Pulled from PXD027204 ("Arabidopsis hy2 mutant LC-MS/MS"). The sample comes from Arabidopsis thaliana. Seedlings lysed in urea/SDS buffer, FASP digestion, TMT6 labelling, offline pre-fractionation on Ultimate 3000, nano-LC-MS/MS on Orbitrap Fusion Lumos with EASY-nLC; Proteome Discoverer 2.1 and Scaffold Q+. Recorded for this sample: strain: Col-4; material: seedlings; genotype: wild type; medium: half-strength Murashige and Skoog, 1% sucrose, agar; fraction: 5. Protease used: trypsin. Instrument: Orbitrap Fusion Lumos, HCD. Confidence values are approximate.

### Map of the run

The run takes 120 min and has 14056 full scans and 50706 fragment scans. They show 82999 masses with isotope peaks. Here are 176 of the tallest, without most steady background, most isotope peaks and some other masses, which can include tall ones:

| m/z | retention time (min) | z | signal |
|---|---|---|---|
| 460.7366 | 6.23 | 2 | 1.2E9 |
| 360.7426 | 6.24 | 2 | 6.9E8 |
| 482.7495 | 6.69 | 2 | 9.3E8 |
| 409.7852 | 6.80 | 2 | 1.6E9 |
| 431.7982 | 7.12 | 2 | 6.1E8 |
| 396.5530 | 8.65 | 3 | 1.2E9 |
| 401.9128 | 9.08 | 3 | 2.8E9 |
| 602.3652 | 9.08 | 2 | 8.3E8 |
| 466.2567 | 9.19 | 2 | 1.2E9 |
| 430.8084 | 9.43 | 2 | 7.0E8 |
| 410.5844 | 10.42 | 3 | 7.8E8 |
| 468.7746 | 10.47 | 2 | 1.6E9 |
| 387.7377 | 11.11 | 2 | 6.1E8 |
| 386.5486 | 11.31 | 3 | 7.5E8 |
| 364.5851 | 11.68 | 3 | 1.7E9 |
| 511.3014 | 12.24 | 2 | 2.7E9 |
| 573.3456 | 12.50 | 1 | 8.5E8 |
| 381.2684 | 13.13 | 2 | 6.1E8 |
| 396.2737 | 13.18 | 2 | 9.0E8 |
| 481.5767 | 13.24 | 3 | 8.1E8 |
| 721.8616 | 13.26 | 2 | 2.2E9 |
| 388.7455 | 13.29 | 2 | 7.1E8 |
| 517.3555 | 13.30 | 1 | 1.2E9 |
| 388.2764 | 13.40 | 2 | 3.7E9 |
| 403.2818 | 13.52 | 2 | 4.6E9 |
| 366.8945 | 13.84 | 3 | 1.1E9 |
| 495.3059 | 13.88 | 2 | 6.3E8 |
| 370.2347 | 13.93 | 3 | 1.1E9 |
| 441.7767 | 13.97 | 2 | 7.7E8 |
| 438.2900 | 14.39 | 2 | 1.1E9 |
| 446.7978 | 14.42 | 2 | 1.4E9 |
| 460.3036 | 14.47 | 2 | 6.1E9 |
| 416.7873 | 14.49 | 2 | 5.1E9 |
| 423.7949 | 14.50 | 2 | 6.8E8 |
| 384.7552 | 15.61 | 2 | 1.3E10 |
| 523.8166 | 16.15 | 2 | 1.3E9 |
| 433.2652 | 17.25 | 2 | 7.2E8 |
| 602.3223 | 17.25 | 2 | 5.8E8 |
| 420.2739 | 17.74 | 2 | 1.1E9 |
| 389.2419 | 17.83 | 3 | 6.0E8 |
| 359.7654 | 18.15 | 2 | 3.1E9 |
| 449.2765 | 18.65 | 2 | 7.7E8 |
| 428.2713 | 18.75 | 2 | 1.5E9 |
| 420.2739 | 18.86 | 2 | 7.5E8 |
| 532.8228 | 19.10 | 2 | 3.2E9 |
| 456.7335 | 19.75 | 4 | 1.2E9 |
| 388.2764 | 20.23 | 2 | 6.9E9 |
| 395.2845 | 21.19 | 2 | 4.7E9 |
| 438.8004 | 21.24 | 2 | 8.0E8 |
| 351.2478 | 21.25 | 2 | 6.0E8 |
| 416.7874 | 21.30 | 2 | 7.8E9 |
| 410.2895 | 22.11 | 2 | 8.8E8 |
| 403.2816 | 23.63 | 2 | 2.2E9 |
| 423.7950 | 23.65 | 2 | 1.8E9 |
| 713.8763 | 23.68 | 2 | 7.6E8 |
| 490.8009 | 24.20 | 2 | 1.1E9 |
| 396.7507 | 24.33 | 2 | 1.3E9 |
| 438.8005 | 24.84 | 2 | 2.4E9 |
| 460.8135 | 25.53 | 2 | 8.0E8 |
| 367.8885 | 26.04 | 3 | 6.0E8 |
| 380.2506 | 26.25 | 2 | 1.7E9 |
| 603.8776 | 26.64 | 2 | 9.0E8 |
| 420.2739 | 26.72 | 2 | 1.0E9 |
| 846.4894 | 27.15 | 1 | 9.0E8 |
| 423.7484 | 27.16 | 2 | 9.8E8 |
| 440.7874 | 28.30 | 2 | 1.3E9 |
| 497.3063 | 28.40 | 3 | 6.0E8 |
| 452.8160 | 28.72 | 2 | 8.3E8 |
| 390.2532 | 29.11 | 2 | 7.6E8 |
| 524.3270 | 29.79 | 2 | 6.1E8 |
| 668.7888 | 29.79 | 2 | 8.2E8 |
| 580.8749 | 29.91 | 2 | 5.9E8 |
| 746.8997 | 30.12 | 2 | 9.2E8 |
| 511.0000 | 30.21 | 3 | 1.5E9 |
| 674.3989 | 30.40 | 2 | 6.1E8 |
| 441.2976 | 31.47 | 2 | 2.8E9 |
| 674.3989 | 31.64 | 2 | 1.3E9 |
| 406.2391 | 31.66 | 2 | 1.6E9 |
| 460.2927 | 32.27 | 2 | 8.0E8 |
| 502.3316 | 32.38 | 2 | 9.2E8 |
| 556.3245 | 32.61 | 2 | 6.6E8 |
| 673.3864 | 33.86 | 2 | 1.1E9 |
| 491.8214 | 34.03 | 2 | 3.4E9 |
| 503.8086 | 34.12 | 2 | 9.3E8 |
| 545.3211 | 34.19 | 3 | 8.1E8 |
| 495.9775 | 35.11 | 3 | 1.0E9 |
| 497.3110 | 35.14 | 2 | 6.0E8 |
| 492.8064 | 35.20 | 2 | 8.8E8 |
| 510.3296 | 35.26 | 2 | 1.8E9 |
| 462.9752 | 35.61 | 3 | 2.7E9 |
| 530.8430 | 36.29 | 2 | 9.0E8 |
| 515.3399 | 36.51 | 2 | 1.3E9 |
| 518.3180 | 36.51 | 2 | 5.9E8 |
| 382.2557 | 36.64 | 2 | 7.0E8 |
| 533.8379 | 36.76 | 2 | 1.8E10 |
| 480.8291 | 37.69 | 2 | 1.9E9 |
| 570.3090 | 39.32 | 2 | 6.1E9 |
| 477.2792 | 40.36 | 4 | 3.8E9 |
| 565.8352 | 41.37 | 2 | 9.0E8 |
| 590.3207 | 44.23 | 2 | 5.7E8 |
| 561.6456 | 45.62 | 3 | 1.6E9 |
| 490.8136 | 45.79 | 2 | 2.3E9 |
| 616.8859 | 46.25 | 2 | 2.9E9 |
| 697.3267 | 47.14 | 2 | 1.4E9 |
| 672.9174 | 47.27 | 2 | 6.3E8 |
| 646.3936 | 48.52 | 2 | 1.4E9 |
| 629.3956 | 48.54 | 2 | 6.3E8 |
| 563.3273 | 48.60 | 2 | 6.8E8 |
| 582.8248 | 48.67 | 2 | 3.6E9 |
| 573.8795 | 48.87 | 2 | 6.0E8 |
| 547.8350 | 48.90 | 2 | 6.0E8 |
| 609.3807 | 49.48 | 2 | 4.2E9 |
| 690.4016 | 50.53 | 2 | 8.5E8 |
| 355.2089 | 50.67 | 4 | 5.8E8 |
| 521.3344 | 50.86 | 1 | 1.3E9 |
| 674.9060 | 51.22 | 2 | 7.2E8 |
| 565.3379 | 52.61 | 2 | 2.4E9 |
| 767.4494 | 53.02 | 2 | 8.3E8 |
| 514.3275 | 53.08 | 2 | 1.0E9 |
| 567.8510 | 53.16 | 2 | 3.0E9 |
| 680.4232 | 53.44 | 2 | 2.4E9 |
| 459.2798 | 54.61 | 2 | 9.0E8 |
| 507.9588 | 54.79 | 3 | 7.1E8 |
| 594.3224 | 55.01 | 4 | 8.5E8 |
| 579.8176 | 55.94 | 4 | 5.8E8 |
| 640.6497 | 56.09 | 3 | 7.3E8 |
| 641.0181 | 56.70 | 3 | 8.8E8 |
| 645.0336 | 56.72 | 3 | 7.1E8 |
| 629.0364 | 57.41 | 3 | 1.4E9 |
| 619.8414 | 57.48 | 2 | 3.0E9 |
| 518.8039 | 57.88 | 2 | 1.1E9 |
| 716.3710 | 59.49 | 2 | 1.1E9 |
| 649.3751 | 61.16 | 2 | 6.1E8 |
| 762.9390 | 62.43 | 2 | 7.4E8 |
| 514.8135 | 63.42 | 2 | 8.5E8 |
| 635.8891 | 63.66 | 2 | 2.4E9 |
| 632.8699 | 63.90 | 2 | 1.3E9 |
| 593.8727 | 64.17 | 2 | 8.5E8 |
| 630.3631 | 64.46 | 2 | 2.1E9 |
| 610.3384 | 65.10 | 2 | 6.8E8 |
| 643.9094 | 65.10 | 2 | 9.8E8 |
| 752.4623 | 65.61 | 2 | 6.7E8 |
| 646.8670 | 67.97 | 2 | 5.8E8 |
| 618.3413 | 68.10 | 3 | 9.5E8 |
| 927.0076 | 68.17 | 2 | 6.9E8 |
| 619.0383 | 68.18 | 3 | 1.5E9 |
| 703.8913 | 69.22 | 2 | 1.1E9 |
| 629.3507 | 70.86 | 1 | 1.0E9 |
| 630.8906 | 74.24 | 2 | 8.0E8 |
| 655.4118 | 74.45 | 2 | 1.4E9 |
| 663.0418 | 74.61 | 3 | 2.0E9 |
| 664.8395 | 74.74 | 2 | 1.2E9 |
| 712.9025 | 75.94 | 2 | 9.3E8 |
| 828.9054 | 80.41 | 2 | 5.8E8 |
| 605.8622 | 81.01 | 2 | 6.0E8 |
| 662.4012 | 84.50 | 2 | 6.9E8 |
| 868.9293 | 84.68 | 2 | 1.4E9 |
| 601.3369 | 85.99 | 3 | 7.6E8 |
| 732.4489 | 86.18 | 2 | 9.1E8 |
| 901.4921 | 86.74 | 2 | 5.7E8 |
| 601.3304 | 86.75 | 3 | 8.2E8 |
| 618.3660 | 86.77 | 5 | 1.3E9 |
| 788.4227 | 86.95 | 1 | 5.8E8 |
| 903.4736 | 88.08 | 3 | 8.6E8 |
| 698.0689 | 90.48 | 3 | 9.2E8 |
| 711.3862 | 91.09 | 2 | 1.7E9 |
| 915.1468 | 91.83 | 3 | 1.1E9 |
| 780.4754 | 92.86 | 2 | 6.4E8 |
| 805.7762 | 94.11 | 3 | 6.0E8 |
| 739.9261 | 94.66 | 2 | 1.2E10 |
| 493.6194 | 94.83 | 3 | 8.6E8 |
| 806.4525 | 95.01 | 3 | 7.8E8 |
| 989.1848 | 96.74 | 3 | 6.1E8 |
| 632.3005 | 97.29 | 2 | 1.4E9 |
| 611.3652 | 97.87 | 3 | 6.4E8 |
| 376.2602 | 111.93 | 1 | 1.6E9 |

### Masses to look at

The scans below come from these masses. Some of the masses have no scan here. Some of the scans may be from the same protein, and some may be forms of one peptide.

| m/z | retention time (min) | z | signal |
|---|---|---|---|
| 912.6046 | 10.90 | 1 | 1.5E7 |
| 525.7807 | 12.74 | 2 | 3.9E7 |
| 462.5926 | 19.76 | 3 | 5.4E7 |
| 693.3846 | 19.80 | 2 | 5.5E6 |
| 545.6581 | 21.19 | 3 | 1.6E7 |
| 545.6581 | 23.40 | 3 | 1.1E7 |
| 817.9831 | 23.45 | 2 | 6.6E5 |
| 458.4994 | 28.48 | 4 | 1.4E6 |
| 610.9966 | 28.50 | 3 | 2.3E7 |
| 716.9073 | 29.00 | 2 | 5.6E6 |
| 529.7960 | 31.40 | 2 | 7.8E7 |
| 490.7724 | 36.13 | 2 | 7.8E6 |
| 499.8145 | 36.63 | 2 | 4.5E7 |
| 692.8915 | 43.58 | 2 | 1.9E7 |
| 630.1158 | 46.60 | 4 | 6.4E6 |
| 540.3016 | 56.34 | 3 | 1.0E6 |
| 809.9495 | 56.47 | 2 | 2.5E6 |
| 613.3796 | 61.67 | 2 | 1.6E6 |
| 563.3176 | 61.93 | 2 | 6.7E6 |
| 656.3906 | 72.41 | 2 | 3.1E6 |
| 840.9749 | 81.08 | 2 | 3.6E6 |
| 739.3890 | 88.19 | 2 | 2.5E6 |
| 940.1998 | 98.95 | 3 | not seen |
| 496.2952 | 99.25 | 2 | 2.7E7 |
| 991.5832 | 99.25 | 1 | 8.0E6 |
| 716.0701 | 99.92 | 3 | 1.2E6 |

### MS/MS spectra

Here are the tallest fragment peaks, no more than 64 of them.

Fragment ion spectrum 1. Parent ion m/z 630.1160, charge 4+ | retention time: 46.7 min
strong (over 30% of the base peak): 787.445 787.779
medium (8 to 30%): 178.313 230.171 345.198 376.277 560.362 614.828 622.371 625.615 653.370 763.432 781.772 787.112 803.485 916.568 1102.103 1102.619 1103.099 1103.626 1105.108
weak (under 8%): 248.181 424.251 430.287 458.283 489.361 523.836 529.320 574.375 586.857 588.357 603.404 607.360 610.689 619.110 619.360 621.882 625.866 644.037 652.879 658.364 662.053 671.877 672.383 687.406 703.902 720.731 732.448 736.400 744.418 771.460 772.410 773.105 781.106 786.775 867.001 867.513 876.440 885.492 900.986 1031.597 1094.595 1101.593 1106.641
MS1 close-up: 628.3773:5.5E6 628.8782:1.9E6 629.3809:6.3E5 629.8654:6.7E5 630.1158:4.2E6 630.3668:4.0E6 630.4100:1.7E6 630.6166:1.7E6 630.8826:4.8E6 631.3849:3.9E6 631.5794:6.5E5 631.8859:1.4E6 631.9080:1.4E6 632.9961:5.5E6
First choice: [TMT6plex]-GTFYGK[TMT6plex]TEEK[TMT6plex]EPSK[TMT6plex]
Reliability: fairly high
Other candidates: none in contention
Protein: Ribulose bisphosphate carboxylase/oxygenase activase, chloroplastic (At2g39730, A0A178VW63)
Matched peaks: {"cleaved tag": 230.171, "y1": 376.277, "y5++": 523.836, "y3": 560.362, "y6++": 588.357, "b7++": 607.360, "parent-H2O++++": 625.615, "parent-NH3++++": 625.866, "y7++": 652.879, "b11+++": 653.370, "b8++": 671.877, "y4-NH3": 672.383, "b9++": 736.400, "y13+++": 744.418}

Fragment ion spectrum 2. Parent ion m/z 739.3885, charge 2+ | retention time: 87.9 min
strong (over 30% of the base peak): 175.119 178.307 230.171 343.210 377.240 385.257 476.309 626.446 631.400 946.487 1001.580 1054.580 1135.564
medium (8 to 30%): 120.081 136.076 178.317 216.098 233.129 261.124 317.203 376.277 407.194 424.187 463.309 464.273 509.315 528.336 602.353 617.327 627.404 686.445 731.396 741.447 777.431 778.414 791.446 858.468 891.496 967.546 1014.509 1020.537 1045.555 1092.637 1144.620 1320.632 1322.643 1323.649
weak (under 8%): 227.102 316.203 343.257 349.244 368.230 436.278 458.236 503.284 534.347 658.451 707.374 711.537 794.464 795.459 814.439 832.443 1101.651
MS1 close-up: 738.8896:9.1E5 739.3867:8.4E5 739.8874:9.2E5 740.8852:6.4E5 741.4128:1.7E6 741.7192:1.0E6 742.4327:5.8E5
First choice: [TMT6plex]-SFWGALEDPAR
Reliability: high
Other candidates: none in contention
Protein: Mechanosensitive ion channel protein 1, mitochondrial (MSL1, Q8VZL4)
Matched peaks: {"imm(F)": 120.081, "y1": 175.119, "cleaved tag": 230.171, "b1": 317.203, "y3": 343.210, "a2": 436.278, "y4": 458.236, "b2": 464.273, "b4": 707.374, "b5": 778.414, "b6": 891.496, "y9": 1014.509, "b7": 1020.537, "b8": 1135.564}

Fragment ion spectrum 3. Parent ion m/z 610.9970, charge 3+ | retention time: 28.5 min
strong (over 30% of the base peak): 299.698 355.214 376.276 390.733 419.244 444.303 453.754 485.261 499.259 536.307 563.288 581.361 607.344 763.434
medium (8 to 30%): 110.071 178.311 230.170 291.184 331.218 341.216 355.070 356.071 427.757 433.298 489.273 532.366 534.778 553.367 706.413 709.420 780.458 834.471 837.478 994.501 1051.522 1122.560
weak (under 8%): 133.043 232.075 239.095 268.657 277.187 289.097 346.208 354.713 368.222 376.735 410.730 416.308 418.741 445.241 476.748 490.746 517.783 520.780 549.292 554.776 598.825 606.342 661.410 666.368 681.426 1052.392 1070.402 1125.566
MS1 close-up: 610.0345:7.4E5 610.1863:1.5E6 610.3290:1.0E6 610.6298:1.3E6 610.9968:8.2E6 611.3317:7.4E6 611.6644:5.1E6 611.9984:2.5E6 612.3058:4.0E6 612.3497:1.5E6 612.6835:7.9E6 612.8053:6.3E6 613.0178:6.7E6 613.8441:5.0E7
First choice: [TMT6plex]-TLHQAGC[Carbamidomethyl]AGVAC[Carbamidomethyl]K[TMT6plex]
Reliability: high
Other candidates: none in contention
Protein: Beta-D-xylosidase 1 (BXL1, Q9FGY1)
Matched peaks: {"imm(H)": 110.071, "imm(C(cam))": 133.043, "cleaved tag": 230.170, "internal-C[Carbamidomethyl]A": 232.075, "y2++": 268.657, "internal-AGC[Carbamidomethyl]": 289.097, "b3++": 291.184, "b1": 331.218, "b4-H2O++": 346.208, "b4++": 355.214, "y1": 376.276, "b5++": 390.733, "b6-NH3++": 410.730, "a2": 416.308, "b6++": 419.244, "b2": 444.303, "b7-NH3++": 490.746, "b7++": 499.259, "b8++": 534.778, "y2": 536.307, "a3": 553.367, "b9-NH3++": 554.776, "b9++": 563.288, "b3": 581.361, "y3": 607.344, "a4": 681.426, "y4": 706.413, "b4": 709.420, "y5": 763.434, "b5": 780.458, "y6": 834.471, "b6": 837.478, "y7": 994.501, "y8": 1051.522, "y9": 1122.560, "b9": 1125.566}

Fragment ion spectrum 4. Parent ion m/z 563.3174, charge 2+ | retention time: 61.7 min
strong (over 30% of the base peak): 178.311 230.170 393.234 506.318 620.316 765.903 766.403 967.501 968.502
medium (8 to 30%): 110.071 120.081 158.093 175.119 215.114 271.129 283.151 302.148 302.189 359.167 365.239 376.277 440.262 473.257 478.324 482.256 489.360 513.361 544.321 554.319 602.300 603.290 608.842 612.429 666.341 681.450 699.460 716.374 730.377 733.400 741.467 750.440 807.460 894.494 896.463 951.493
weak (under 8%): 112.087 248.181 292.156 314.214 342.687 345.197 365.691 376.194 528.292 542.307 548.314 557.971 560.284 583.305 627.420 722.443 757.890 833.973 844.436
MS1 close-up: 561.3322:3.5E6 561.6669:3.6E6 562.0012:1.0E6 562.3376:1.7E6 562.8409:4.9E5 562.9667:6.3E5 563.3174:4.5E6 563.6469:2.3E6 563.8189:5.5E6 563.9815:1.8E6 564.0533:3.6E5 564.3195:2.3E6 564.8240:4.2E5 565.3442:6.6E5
First choice: [TMT6plex]-YIPFGSGR
Reliability: low
Other candidates: [TMT6plex]-YLPFGSGR [low]
The sequence fits with Ile and with Leu.
Protein: Cytochrome P450 705A5 (CYP705A5, Q9FI39) (or a close relative)
Matched peaks for the leading candidate: {"imm(R-NH3)": 112.087, "imm(F)": 120.081, "y1-NH3": 158.093, "y1": 175.119, "y2-NH3": 215.114, "cleaved tag": 230.170, "y3-NH3": 302.148, "y4-NH3": 359.167, "a1": 365.239, "y4": 376.194, "b1": 393.234, "a2": 478.324, "b2": 506.318, "y6-H2O": 602.300, "y6-NH3": 603.290, "y6": 620.316, "y7-NH3": 716.374, "a4": 722.443, "y7": 733.400, "b4": 750.440, "b5": 807.460, "b6": 894.494}

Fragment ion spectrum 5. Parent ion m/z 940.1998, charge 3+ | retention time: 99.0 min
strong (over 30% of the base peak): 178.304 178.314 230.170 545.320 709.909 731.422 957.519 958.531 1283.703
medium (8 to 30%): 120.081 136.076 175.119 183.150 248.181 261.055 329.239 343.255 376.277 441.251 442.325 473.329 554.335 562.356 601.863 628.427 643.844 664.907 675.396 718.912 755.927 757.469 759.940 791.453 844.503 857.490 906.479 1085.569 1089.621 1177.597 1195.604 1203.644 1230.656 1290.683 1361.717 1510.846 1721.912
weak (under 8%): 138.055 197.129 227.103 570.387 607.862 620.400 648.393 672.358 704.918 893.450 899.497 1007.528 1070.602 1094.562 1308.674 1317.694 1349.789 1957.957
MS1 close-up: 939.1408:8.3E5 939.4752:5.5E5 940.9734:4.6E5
First choice: [TMT6plex]-K[TMT6plex]QASSELFSVPIDTPPELVFR
Reliability: fairly high
Other candidates: none in contention
Protein: Sphingoid long-chain bases kinase 1 (LCBK1, Q9LRB0)
Matched peaks: {"imm(F)": 120.081, "y1": 175.119, "cleaved tag": 230.170, "b6++": 545.320, "b7++": 601.863, "b8++": 675.396, "b9-H2O++": 709.909, "b9++": 718.912, "b10-NH3++": 759.940, "y7": 857.490, "y8": 958.531, "y11": 1283.703, "b8": 1349.789}

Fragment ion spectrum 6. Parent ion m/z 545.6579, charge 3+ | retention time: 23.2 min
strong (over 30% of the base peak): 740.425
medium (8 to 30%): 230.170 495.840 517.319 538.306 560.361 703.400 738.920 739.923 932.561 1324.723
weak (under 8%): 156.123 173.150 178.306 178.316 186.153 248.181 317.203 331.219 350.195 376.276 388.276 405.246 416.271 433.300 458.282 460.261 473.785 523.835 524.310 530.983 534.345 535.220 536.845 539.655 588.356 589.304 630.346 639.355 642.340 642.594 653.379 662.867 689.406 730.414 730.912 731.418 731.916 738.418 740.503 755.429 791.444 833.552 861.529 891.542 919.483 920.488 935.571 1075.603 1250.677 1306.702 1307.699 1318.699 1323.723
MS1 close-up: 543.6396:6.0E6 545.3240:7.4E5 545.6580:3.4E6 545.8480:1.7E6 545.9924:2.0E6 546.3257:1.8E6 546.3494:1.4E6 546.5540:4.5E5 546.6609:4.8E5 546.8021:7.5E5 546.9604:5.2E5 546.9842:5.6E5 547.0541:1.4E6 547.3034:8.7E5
Against scan 1, the neutral mass is about 882.48 Da lighter. Recurring here: that scan's y1, y3, y5++ and y6++.
First choice: [TMT6plex]-TEEK[TMT6plex]EPSK[TMT6plex]
Reliability: fairly high
Other candidates: none in contention
Protein: Ribulose bisphosphate carboxylase/oxygenase activase, chloroplastic (At2g39730, A0A178VW63)
Matched peaks: {"cleaved tag": 230.170, "b1": 331.219, "y1": 376.276, "b2": 460.261, "b4++": 473.785, "y5++": 523.835, "b5++": 538.306, "parent-H2O+++": 539.655, "y3": 560.361, "y6++": 588.356, "b3": 589.304, "b7++": 630.346, "y4": 689.406, "b5": 1075.603}

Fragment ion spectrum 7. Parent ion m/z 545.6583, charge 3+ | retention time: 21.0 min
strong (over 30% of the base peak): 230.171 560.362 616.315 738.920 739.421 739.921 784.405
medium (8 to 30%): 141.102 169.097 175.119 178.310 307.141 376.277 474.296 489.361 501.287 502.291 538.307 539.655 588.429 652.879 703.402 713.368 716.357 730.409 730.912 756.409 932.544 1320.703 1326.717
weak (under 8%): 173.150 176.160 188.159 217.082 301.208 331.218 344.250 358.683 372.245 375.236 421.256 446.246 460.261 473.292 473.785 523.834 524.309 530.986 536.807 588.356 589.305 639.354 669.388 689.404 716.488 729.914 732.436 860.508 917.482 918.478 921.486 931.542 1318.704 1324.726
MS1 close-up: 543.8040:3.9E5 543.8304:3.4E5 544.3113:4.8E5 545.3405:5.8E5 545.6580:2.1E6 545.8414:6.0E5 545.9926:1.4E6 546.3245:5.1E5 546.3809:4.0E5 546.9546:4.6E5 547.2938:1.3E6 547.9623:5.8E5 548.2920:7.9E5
Same precursor as scan 6, but 2 min earlier. Shared peaks include that scan's b3, b4++, b5++, y1, y3, y4, y5++ and y6++.
First choice: [TMT6plex]-TEEK[TMT6plex]EPSK[TMT6plex]
Reliability: high
Other candidates: none in contention
Protein: Ribulose bisphosphate carboxylase/oxygenase activase, chloroplastic (At2g39730, A0A178VW63)
Matched peaks: {"cleaved tag": 230.171, "b1": 331.218, "y1": 376.277, "b2": 460.261, "b4++": 473.785, "y5++": 523.834, "b5++": 538.307, "parent-H2O+++": 539.655, "y3": 560.362, "y6++": 588.356, "b3": 589.305, "y7++": 652.879, "y4": 689.404}

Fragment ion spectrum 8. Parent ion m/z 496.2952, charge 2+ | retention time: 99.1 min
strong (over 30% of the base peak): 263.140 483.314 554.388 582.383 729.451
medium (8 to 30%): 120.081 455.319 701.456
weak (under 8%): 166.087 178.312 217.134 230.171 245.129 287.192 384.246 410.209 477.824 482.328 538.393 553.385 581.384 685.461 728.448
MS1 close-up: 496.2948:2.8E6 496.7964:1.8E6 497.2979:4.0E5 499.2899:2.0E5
First choice: [TMT6plex]-GPVVFPF
Reliability: high
Other candidates: none in contention
Protein: Beta-D-xylosidase 1 (BXL1, Q9FGY1)
Matched peaks: {"imm(F)": 120.081, "y1": 166.087, "cleaved tag": 230.171, "y2-H2O": 245.129, "y2": 263.140, "b1": 287.192, "b2": 384.246, "y3": 410.209, "a3": 455.319, "b3": 483.314, "a4": 554.388, "b4": 582.383, "a5": 701.456, "b5": 729.451}

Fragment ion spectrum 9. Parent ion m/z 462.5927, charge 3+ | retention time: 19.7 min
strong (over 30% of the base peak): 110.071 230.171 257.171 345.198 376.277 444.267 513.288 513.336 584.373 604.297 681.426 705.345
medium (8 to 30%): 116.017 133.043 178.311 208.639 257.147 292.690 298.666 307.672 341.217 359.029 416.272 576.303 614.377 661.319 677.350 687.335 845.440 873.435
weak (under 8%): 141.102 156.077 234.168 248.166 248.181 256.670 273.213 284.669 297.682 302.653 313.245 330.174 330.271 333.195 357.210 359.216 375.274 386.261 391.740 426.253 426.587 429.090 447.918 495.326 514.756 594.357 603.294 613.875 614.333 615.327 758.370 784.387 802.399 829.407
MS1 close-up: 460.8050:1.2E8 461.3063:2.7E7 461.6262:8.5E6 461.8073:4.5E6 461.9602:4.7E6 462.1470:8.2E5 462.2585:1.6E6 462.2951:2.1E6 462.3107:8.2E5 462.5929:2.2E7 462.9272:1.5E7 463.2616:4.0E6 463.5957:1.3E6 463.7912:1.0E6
First choice: [TMT6plex]-DVC[Carbamidomethyl]TPAHK[TMT6plex]
Reliability: high
Other candidates: none in contention
Protein: Beta-D-xylosidase 1 (BXL1, Q9FGY1)
Matched peaks: {"imm(H)": 110.071, "imm(C(cam))": 133.043, "cleaved tag": 230.171, "y2++": 257.171, "y3++": 292.690, "y4++": 341.217, "b1": 345.198, "y1": 376.277, "y5++": 391.740, "a2": 416.272, "b2-H2O": 426.253, "b2": 444.267, "y2-H2O": 495.326, "y2": 513.336, "a3": 576.303, "y3": 584.373, "b3": 604.297, "a4": 677.350, "y4": 681.426, "b4-H2O": 687.335, "b4": 705.345, "b5-H2O": 784.387, "b5": 802.399, "a6": 845.440, "b6": 873.435}

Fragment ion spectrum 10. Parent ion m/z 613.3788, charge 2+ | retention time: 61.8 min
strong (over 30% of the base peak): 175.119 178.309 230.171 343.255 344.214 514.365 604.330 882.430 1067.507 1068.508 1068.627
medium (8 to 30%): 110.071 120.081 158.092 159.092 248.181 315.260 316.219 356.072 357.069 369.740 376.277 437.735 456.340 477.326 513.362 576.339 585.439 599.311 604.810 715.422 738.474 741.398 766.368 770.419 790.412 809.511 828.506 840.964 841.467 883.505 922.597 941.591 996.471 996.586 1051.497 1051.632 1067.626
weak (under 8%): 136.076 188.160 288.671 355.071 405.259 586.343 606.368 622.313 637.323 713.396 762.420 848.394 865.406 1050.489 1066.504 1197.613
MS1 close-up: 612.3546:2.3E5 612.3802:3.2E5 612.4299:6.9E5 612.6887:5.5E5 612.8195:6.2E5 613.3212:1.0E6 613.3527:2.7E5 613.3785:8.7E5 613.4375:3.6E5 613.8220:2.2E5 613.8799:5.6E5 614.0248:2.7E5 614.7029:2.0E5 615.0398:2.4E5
First choice: [TMT6plex]-LLGPQALER
Reliability: fairly high
Other candidates: [TMT6plex]-ILGPQALER [very low]
The sequence fits with Ile and with Leu.
Protein: Cytochrome P450 705A5 (CYP705A5, Q9FI39) (or a close relative)
Matched peaks for the leading candidate: {"y1-NH3": 158.092, "y1": 175.119, "cleaved tag": 230.171, "a1": 315.260, "b1": 343.255, "b2": 456.340, "b3": 513.362, "y5-NH3": 599.311, "y6": 713.396, "b5": 738.474, "y7": 770.419, "b6": 809.511, "y8": 883.505, "b7": 922.597, "b8": 1051.632}
Probable second peptide in the scan: [TMT6plex]-NPYWFNR, charge 2, m/z 613.32; its peaks: b3 604.330, y4 622.313, b4 790.412, y6 882.430

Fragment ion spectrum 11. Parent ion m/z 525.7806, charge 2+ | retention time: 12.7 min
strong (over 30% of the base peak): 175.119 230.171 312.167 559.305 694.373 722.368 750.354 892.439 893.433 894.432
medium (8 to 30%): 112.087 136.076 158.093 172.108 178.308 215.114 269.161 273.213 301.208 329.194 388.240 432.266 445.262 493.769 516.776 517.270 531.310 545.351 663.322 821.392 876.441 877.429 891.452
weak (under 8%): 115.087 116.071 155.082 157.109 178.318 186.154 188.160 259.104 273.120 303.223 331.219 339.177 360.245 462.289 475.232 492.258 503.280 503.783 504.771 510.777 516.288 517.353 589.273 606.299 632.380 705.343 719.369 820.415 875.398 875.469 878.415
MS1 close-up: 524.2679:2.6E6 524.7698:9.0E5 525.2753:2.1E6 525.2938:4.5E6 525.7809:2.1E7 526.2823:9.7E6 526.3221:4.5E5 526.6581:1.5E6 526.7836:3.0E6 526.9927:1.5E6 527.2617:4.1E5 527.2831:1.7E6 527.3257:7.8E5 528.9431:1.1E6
First choice: [TMT6plex]-ASGNYPGR
Reliability: high
Other candidates: none in contention
Protein: Beta-D-xylosidase 1 (BXL1, Q9FGY1)
Matched peaks: {"imm(R-NH3)": 112.087, "imm(Y)": 136.076, "internal-PG": 155.082, "y1-H2O": 157.109, "y1-NH3": 158.093, "y1": 175.119, "y2-NH3": 215.114, "cleaved tag": 230.171, "internal-SGN": 259.104, "a1": 273.213, "b1": 301.208, "y3-NH3": 312.167, "y3": 329.194, "a2": 360.245, "b2": 388.240, "b3": 445.262, "y4-NH3": 475.232, "y4": 492.258, "parent-H2O++": 516.776, "parent-NH3++": 517.270, "a4": 531.310, "b4": 559.305, "y5-NH3": 589.273, "y5": 606.299, "y6": 663.322, "a5": 694.373, "b5-NH3": 705.343, "b5": 722.368, "y7": 750.354, "b7": 876.441}
Probable second peptide in the scan: [TMT6plex]-TTISQDR, charge 2, m/z 525.29; its peaks: b2 432.266, b3 545.351, b4 632.380, y6 719.369, b6 875.469

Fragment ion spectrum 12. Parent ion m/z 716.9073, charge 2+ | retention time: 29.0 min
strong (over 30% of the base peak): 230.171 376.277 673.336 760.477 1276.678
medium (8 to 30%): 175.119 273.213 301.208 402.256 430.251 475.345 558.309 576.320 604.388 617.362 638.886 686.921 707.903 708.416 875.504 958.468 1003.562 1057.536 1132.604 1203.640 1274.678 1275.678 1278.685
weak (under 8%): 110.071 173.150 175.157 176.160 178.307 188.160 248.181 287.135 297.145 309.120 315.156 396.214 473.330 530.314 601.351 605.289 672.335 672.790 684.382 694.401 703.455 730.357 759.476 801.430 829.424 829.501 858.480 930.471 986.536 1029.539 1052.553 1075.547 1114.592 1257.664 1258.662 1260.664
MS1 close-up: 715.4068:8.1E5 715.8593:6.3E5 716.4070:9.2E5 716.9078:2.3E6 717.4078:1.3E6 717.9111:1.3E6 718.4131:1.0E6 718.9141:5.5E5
First choice: [TMT6plex]-AEENGVEVK[TMT6plex]
Reliability: high
Other candidates: none in contention
Protein: Pirin-1 (PRN1, Q9LX49)
Matched peaks: {"cleaved tag": 230.171, "a1": 273.213, "b1": 301.208, "y1": 376.277, "a2": 402.256, "b2": 430.251, "y2": 475.345, "y3": 604.388, "b4": 673.336, "y4": 703.455, "parent-H2O++": 707.903, "b5": 730.357, "y5": 760.477, "a6": 801.430, "b6": 829.424, "a7": 930.471, "b7": 958.468, "y7-NH3": 986.536, "y7": 1003.562, "a8": 1029.539, "b8": 1057.536, "y8-H2O": 1114.592, "y8": 1132.604}

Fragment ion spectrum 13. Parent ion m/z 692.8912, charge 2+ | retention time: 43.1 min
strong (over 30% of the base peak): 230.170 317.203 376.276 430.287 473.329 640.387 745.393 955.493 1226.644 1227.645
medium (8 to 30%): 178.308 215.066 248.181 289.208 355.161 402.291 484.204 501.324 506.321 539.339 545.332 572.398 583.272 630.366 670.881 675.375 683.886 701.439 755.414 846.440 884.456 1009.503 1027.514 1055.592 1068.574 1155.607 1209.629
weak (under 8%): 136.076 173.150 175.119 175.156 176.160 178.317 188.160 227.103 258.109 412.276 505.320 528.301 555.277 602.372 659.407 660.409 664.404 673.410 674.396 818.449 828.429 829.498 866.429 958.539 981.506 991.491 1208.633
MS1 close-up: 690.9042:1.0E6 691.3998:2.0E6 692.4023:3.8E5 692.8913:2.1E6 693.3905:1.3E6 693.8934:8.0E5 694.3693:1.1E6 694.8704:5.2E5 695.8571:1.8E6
First choice: [TMT6plex]-SLAEDTYK[TMT6plex]
Reliability: high
Other candidates: none in contention
Protein: Outer envelope pore protein 16-1, chloroplastic (OEP161, Q9ZV24)
Matched peaks: {"imm(Y)": 136.076, "cleaved tag": 230.170, "a1": 289.208, "b1": 317.203, "y1": 376.276, "a2": 402.291, "b2-H2O": 412.276, "b2": 430.287, "a3": 473.329, "b3": 501.324, "y2": 539.339, "a4": 602.372, "b4": 630.366, "y3": 640.387, "parent-H2O++": 683.886, "b5": 745.393, "y4": 755.414, "a6": 818.449, "b6-H2O": 828.429, "b6": 846.440, "y5": 884.456, "y6": 955.493, "a7": 981.506, "b7-H2O": 991.491, "b7": 1009.503, "y7": 1068.574}

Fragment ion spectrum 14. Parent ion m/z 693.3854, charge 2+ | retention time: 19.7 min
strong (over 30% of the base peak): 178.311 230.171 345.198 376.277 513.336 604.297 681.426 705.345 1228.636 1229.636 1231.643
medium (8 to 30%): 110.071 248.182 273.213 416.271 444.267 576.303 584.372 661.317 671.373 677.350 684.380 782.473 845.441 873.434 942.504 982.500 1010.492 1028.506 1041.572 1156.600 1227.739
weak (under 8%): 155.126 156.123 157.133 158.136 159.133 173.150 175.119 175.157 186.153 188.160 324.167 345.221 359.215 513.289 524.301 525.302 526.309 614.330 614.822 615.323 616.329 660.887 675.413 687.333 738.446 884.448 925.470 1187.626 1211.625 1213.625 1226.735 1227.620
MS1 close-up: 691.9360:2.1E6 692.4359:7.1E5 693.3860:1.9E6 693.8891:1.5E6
The same neutral mass as scan 9, at another charge and at about the same time. Recurring here: that scan's b2, b3, b4, b6, y1, y2, y3 and y4.
First choice: [TMT6plex]-DVC[Carbamidomethyl]TPAHK[TMT6plex]
Reliability: high
Other candidates: none in contention
Protein: Beta-D-xylosidase 1 (BXL1, Q9FGY1)
Matched peaks: {"imm(H)": 110.071, "cleaved tag": 230.171, "b1": 345.198, "y1": 376.277, "a2": 416.271, "b2": 444.267, "y2": 513.336, "a3": 576.303, "y3": 584.372, "b3": 604.297, "a4": 677.350, "y4": 681.426, "parent-H2O++": 684.380, "b4-H2O": 687.333, "b4": 705.345, "y5": 782.473, "a6": 845.441, "b6": 873.434, "y6-NH3": 925.470, "y6": 942.504, "a7": 982.500, "b7": 1010.492, "y7": 1041.572}

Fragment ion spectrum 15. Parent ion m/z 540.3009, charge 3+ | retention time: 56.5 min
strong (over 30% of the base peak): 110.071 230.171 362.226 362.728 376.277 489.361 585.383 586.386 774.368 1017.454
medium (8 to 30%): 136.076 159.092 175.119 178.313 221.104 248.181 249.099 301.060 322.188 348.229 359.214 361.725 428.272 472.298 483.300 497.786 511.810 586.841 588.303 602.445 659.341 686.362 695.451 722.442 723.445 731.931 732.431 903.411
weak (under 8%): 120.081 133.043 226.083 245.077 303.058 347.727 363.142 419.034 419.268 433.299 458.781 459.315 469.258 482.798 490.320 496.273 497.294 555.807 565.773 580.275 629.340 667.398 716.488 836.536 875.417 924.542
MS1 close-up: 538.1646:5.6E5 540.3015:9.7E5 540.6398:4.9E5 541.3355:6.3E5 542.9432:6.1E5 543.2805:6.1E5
First choice: [TMT6plex]-PTC[Carbamidomethyl]ADENLLK[TMT6plex]
Reliability: high
Other candidates: none in contention
Protein: Beta-D-xylosidase 1 (BXL1, Q9FGY1)
Matched peaks: {"imm(C(cam))": 133.043, "cleaved tag": 230.171, "y1": 376.277, "b2": 428.272, "y2": 489.361, "b3": 588.303, "y3": 602.445, "b4": 659.341, "y4": 716.488, "b5": 774.368, "a6": 875.417, "b6": 903.411, "b7": 1017.454}

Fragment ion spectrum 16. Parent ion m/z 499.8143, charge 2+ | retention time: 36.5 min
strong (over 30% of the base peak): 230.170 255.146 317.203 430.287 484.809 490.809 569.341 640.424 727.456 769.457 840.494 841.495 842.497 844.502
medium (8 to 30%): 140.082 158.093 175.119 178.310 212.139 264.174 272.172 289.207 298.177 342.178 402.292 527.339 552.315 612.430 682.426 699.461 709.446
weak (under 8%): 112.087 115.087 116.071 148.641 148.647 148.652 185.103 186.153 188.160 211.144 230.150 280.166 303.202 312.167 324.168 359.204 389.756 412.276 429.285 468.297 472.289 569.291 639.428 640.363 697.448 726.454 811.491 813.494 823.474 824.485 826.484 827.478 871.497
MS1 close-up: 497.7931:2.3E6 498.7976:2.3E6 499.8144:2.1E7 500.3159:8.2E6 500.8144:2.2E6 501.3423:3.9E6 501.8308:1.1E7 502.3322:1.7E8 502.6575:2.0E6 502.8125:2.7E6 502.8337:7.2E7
First choice: [TMT6plex]-SLPLSPR
Reliability: fairly high
Other candidates: none in contention
Protein: Beta-D-xylosidase 1 (BXL1, Q9FGY1)
Matched peaks: {"imm(R-NH3)": 112.087, "y1-NH3": 158.093, "y1": 175.119, "internal-LP": 211.144, "cleaved tag": 230.170, "y2-NH3": 255.146, "y2": 272.172, "internal-PLS-H2O": 280.166, "a1": 289.207, "internal-PLS": 298.177, "b1": 317.203, "y3-NH3": 342.178, "y3": 359.204, "a2": 402.292, "b2-H2O": 412.276, "b2": 430.287, "y4": 472.289, "parent-H2O++": 490.809, "b3": 527.339, "y5-NH3": 552.315, "y5": 569.341, "a4": 612.430, "b4": 640.424, "y6": 682.426, "a5": 699.461, "b5-H2O": 709.446, "b5": 727.456}

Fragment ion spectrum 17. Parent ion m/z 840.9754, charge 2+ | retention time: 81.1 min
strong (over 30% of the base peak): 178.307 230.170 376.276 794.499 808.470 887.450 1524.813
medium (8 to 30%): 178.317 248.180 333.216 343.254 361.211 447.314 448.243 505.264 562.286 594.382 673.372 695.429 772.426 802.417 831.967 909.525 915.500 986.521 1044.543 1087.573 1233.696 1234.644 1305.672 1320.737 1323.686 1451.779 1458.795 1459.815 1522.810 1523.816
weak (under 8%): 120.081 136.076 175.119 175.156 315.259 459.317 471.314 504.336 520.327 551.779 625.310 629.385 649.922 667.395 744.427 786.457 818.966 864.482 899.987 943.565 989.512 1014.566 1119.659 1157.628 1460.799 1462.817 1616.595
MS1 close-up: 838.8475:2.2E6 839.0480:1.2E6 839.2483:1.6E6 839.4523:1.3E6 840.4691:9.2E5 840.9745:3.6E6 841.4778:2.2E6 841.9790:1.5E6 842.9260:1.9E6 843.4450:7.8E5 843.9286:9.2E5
First choice: [TMT6plex]-MSGGPIDVTFAK[TMT6plex]
Reliability: high
Other candidates: none in contention
Protein: Beta-D-xylosidase 1 (BXL1, Q9FGY1)
Matched peaks: {"imm(F)": 120.081, "cleaved tag": 230.170, "a1": 333.216, "b1": 361.211, "y1": 376.276, "y2": 447.314, "b2": 448.243, "b3": 505.264, "b4": 562.286, "y3": 594.382, "y4": 695.429, "a6": 744.427, "b6": 772.426, "y5": 794.499, "parent-H2O++": 831.967, "b7": 887.450, "y6": 909.525, "b8": 986.521, "b9": 1087.573, "y8": 1119.659, "y10": 1233.696, "b10": 1234.644, "b11": 1305.672, "y11": 1320.737}

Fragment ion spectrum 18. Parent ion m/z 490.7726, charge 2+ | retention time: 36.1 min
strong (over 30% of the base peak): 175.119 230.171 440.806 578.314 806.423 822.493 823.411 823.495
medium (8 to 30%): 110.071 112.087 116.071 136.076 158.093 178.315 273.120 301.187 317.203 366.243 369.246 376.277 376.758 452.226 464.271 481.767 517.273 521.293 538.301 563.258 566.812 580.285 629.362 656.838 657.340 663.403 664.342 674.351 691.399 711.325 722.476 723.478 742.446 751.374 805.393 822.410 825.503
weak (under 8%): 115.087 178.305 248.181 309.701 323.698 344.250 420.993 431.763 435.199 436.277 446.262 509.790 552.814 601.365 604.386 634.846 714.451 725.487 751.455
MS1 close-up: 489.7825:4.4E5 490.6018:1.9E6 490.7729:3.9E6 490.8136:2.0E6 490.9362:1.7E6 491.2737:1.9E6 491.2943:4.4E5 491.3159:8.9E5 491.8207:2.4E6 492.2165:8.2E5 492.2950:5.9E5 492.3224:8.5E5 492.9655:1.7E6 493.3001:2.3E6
First choice: [TMT6plex]-SFGGLDR
Reliability: high
Other candidates: none in contention
Protein: Mechanosensitive ion channel protein 1, mitochondrial (MSL1, Q8VZL4)
Matched peaks: {"imm(R-NH3)": 112.087, "y1-NH3": 158.093, "y1": 175.119, "cleaved tag": 230.171, "y2-NH3": 273.120, "b1": 317.203, "a2": 436.277, "b2-H2O": 446.262, "b2": 464.271, "parent-H2O++": 481.767, "y5": 517.273, "b3": 521.293, "b4": 578.314, "a5": 663.403, "y6": 664.342, "b5": 691.399, "b6": 806.423}

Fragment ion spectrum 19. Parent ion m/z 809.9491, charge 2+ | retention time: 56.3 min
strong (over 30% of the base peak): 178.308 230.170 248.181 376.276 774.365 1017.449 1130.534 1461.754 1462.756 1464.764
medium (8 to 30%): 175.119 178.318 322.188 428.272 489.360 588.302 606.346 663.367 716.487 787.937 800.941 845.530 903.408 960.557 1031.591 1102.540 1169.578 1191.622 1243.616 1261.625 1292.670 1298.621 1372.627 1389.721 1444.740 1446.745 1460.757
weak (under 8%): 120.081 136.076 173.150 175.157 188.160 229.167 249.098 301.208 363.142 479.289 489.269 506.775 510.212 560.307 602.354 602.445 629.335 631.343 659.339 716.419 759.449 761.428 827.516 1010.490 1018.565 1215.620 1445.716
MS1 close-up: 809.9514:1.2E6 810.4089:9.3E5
Same neutral mass as scan 15, in a different charge state and at about the same time. Shared peaks include that scan's b4, b5, b6, b7, y1, y2, y3 and y4.
First choice: [TMT6plex]-PTC[Carbamidomethyl]ADENLLK[TMT6plex]
Reliability: high
Other candidates: none in contention
Protein: Beta-D-xylosidase 1 (BXL1, Q9FGY1)
Matched peaks: {"cleaved tag": 230.170, "y1": 376.276, "b2": 428.272, "y2": 489.360, "a3": 560.307, "b3": 588.302, "y3": 602.445, "a4": 631.343, "b4": 659.339, "y4": 716.487, "b5": 774.365, "parent-H2O++": 800.941, "y5-H2O": 827.516, "y5": 845.530, "b6": 903.408, "y6": 960.557, "b7": 1017.449, "y7": 1031.591, "a8": 1102.540, "b8": 1130.534, "y8": 1191.622, "a9": 1215.620, "b9": 1243.616, "y9": 1292.670}

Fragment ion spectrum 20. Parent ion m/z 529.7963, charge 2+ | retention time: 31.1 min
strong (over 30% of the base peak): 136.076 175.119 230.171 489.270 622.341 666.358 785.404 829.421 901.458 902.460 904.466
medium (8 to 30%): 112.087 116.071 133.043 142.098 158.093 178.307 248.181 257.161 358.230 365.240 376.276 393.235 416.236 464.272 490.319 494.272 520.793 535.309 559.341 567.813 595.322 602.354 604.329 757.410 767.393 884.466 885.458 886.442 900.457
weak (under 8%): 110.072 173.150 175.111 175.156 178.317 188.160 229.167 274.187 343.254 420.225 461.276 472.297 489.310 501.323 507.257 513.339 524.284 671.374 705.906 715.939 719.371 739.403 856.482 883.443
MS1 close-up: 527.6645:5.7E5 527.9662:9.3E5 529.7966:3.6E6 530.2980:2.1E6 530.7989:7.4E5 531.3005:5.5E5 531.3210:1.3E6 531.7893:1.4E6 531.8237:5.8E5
First choice: [TMT6plex]-YAASYVR
Reliability: high
Other candidates: none in contention
Protein: Beta-D-xylosidase 1 (BXL1, Q9FGY1) (or a close relative)
Matched peaks: {"imm(R-NH3)": 112.087, "imm(Y)": 136.076, "y1-NH3": 158.093, "y1": 175.119, "cleaved tag": 230.171, "y2-NH3": 257.161, "y2": 274.187, "a1": 365.240, "b1": 393.235, "y3-NH3": 420.225, "b2": 464.272, "y4-NH3": 507.257, "parent-H2O++": 520.793, "y4": 524.284, "b3": 535.309, "y5": 595.322, "b4-H2O": 604.329, "b4": 622.341, "y6": 666.358, "a5": 757.410, "b5-H2O": 767.393, "b5": 785.404, "a6": 856.482, "b6": 884.466}

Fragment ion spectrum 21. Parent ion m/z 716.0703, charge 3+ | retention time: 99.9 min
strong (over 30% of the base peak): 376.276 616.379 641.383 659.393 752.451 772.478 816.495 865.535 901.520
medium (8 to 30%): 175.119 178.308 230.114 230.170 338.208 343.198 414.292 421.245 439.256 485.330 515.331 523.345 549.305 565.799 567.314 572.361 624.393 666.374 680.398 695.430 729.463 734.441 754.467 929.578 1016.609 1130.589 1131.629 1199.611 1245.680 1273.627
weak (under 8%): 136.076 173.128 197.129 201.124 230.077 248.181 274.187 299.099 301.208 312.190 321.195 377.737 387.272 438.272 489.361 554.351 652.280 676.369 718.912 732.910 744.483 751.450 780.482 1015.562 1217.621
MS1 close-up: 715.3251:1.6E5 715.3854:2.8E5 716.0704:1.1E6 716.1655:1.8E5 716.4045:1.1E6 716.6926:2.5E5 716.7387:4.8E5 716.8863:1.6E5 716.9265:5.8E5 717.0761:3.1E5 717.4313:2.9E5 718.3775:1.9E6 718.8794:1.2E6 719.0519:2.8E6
First choice: [TMT6plex]-AIASSLENDSLSITQLVR
Reliability: high
Other candidates: none in contention
Protein: MMS19 nucleotide excision repair protein homolog (MMS19, Q0WVF8)
Matched peaks: {"internal-SL-CO": 173.128, "y1": 175.119, "internal-SL": 201.124, "internal-ND": 230.077, "internal-TQ": 230.114, "cleaved tag": 230.170, "y2": 274.187, "b1": 301.208, "internal-ITQ": 343.198, "y3": 387.272, "b2": 414.292, "b3": 485.330, "y4": 515.331, "b4-H2O": 554.351, "b4": 572.361, "y5": 616.379, "b5-H2O": 641.383, "b5": 659.393, "y6": 729.463, "a6": 744.483, "b6-H2O": 754.467, "b6": 772.478, "y7": 816.495, "b7": 901.520, "y8": 929.578, "b8": 1015.562, "y9": 1016.609, "b9": 1130.589, "y10": 1131.629, "b10-H2O": 1199.611, "b10": 1217.621, "y11": 1245.680}

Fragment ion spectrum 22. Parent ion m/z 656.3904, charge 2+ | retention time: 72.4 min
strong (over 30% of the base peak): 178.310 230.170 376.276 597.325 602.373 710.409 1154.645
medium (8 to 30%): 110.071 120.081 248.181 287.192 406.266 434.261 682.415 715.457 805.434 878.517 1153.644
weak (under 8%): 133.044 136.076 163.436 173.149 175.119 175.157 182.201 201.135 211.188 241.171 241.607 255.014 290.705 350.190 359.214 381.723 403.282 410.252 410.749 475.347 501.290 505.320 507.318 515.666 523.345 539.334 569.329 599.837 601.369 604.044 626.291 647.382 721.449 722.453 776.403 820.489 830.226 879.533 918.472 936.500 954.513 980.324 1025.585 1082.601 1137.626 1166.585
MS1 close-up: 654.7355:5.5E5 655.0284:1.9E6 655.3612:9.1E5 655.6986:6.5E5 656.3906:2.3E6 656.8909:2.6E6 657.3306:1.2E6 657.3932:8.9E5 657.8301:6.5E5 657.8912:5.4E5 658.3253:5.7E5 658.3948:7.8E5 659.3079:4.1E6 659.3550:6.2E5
First choice: [TMT6plex]-GFYIPEK[TMT6plex]
Reliability: high
Other candidates: none in contention
Protein: Cytochrome P450 705A5 (CYP705A5, Q9FI39) (or a close relative)
Matched peaks: {"imm(F)": 120.081, "imm(Y)": 136.076, "cleaved tag": 230.170, "b1": 287.192, "y1": 376.276, "a2": 406.266, "b2": 434.261, "y2": 505.320, "a3": 569.329, "b3": 597.325, "y3": 602.373, "parent-H2O++": 647.382, "a4": 682.415, "b4": 710.409, "y4": 715.457, "y5": 878.517, "b6": 936.500, "y6": 1025.585}

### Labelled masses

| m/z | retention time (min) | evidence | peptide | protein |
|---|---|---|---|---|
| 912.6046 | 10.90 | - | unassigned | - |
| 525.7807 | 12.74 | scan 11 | [TMT6plex]-ASGNYPGR | BXL1 |
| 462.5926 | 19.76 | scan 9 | [TMT6plex]-DVC[Carbamidomethyl]TPAHK[TMT6plex] | BXL1 |
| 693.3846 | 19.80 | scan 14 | [TMT6plex]-DVC[Carbamidomethyl]TPAHK[TMT6plex] | BXL1 |
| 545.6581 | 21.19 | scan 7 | [TMT6plex]-TEEK[TMT6plex]EPSK[TMT6plex] | Ribulose bisphosphate carboxylase/oxygenase activase, chloroplastic (A0A178VW63) |
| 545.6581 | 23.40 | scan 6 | [TMT6plex]-TEEK[TMT6plex]EPSK[TMT6plex] | Ribulose bisphosphate carboxylase/oxygenase activase, chloroplastic (A0A178VW63) |
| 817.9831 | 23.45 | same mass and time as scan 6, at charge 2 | [TMT6plex]-TEEK[TMT6plex]EPSK[TMT6plex] | Ribulose bisphosphate carboxylase/oxygenase activase, chloroplastic (A0A178VW63) |
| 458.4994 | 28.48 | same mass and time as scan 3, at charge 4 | [TMT6plex]-TLHQAGC[Carbamidomethyl]AGVAC[Carbamidomethyl]K[TMT6plex] | BXL1 |
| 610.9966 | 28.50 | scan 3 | [TMT6plex]-TLHQAGC[Carbamidomethyl]AGVAC[Carbamidomethyl]K[TMT6plex] | BXL1 |
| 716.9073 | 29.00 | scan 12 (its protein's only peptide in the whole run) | [TMT6plex]-AEENGVEVK[TMT6plex] | PRN1 (rests on one peptide) |
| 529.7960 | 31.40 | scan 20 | [TMT6plex]-YAASYVR | BXL1 (or a close relative) |
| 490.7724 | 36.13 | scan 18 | [TMT6plex]-SFGGLDR | MSL1 |
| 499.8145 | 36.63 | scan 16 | [TMT6plex]-SLPLSPR | BXL1 |
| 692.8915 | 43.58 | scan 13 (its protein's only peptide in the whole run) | [TMT6plex]-SLAEDTYK[TMT6plex] | OEP161 (rests on one peptide) |
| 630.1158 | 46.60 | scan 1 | [TMT6plex]-GTFYGK[TMT6plex]TEEK[TMT6plex]EPSK[TMT6plex] | Ribulose bisphosphate carboxylase/oxygenase activase, chloroplastic (A0A178VW63) |
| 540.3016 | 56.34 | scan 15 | [TMT6plex]-PTC[Carbamidomethyl]ADENLLK[TMT6plex] | BXL1 |
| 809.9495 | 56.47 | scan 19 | [TMT6plex]-PTC[Carbamidomethyl]ADENLLK[TMT6plex] | BXL1 |
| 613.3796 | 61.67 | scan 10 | [TMT6plex]-LLGPQALER | CYP705A5 (or a close relative) |
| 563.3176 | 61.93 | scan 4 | [TMT6plex]-YIPFGSGR (I or L uncertain) | CYP705A5 (or a close relative) |
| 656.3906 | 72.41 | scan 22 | [TMT6plex]-GFYIPEK[TMT6plex] | CYP705A5 (or a close relative) |
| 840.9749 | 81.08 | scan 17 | [TMT6plex]-MSGGPIDVTFAK[TMT6plex] | BXL1 |
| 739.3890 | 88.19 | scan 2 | [TMT6plex]-SFWGALEDPAR | MSL1 |
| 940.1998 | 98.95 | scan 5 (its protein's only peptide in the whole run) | [TMT6plex]-K[TMT6plex]QASSELFSVPIDTPPELVFR | LCBK1 (rests on one peptide) |
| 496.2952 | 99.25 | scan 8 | [TMT6plex]-GPVVFPF | BXL1 |
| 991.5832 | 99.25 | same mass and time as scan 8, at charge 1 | [TMT6plex]-GPVVFPF | BXL1 |
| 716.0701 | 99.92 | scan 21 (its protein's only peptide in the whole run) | [TMT6plex]-AIASSLENDSLSITQLVR | MMS19 (rests on one peptide) |

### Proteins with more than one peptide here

- Scans 1, 6 and 7: 2 peptides of Ribulose bisphosphate carboxylase/oxygenase activase, chloroplastic (At2g39730, A0A178VW63). These scans cover residues 433-446 of its 446 residues.
- Scans 2 and 18: 2 peptides of Mechanosensitive ion channel protein 1, mitochondrial (MSL1, Q8VZL4). These scans cover residues 204-214 and 271-277 of its 497 residues.
- Scans 3, 8, 9, 11, 14, 15, 16, 17, 19 and 20: 8 peptides of Beta-D-xylosidase 1 (BXL1, Q9FGY1). These scans cover residues 189-195, 271-280, 382-389, 409-415, 457-469, 533-544, 602-609 and 616-622 of its 774 residues. 1 of the peptides could also come from a close relative.
- Scans 4, 10 and 22: 3 peptides of Cytochrome P450 705A5 (CYP705A5, Q9FI39). These scans cover residues 146-154, 391-397 and 444-451 of its 511 residues. Each could also come from a close relative.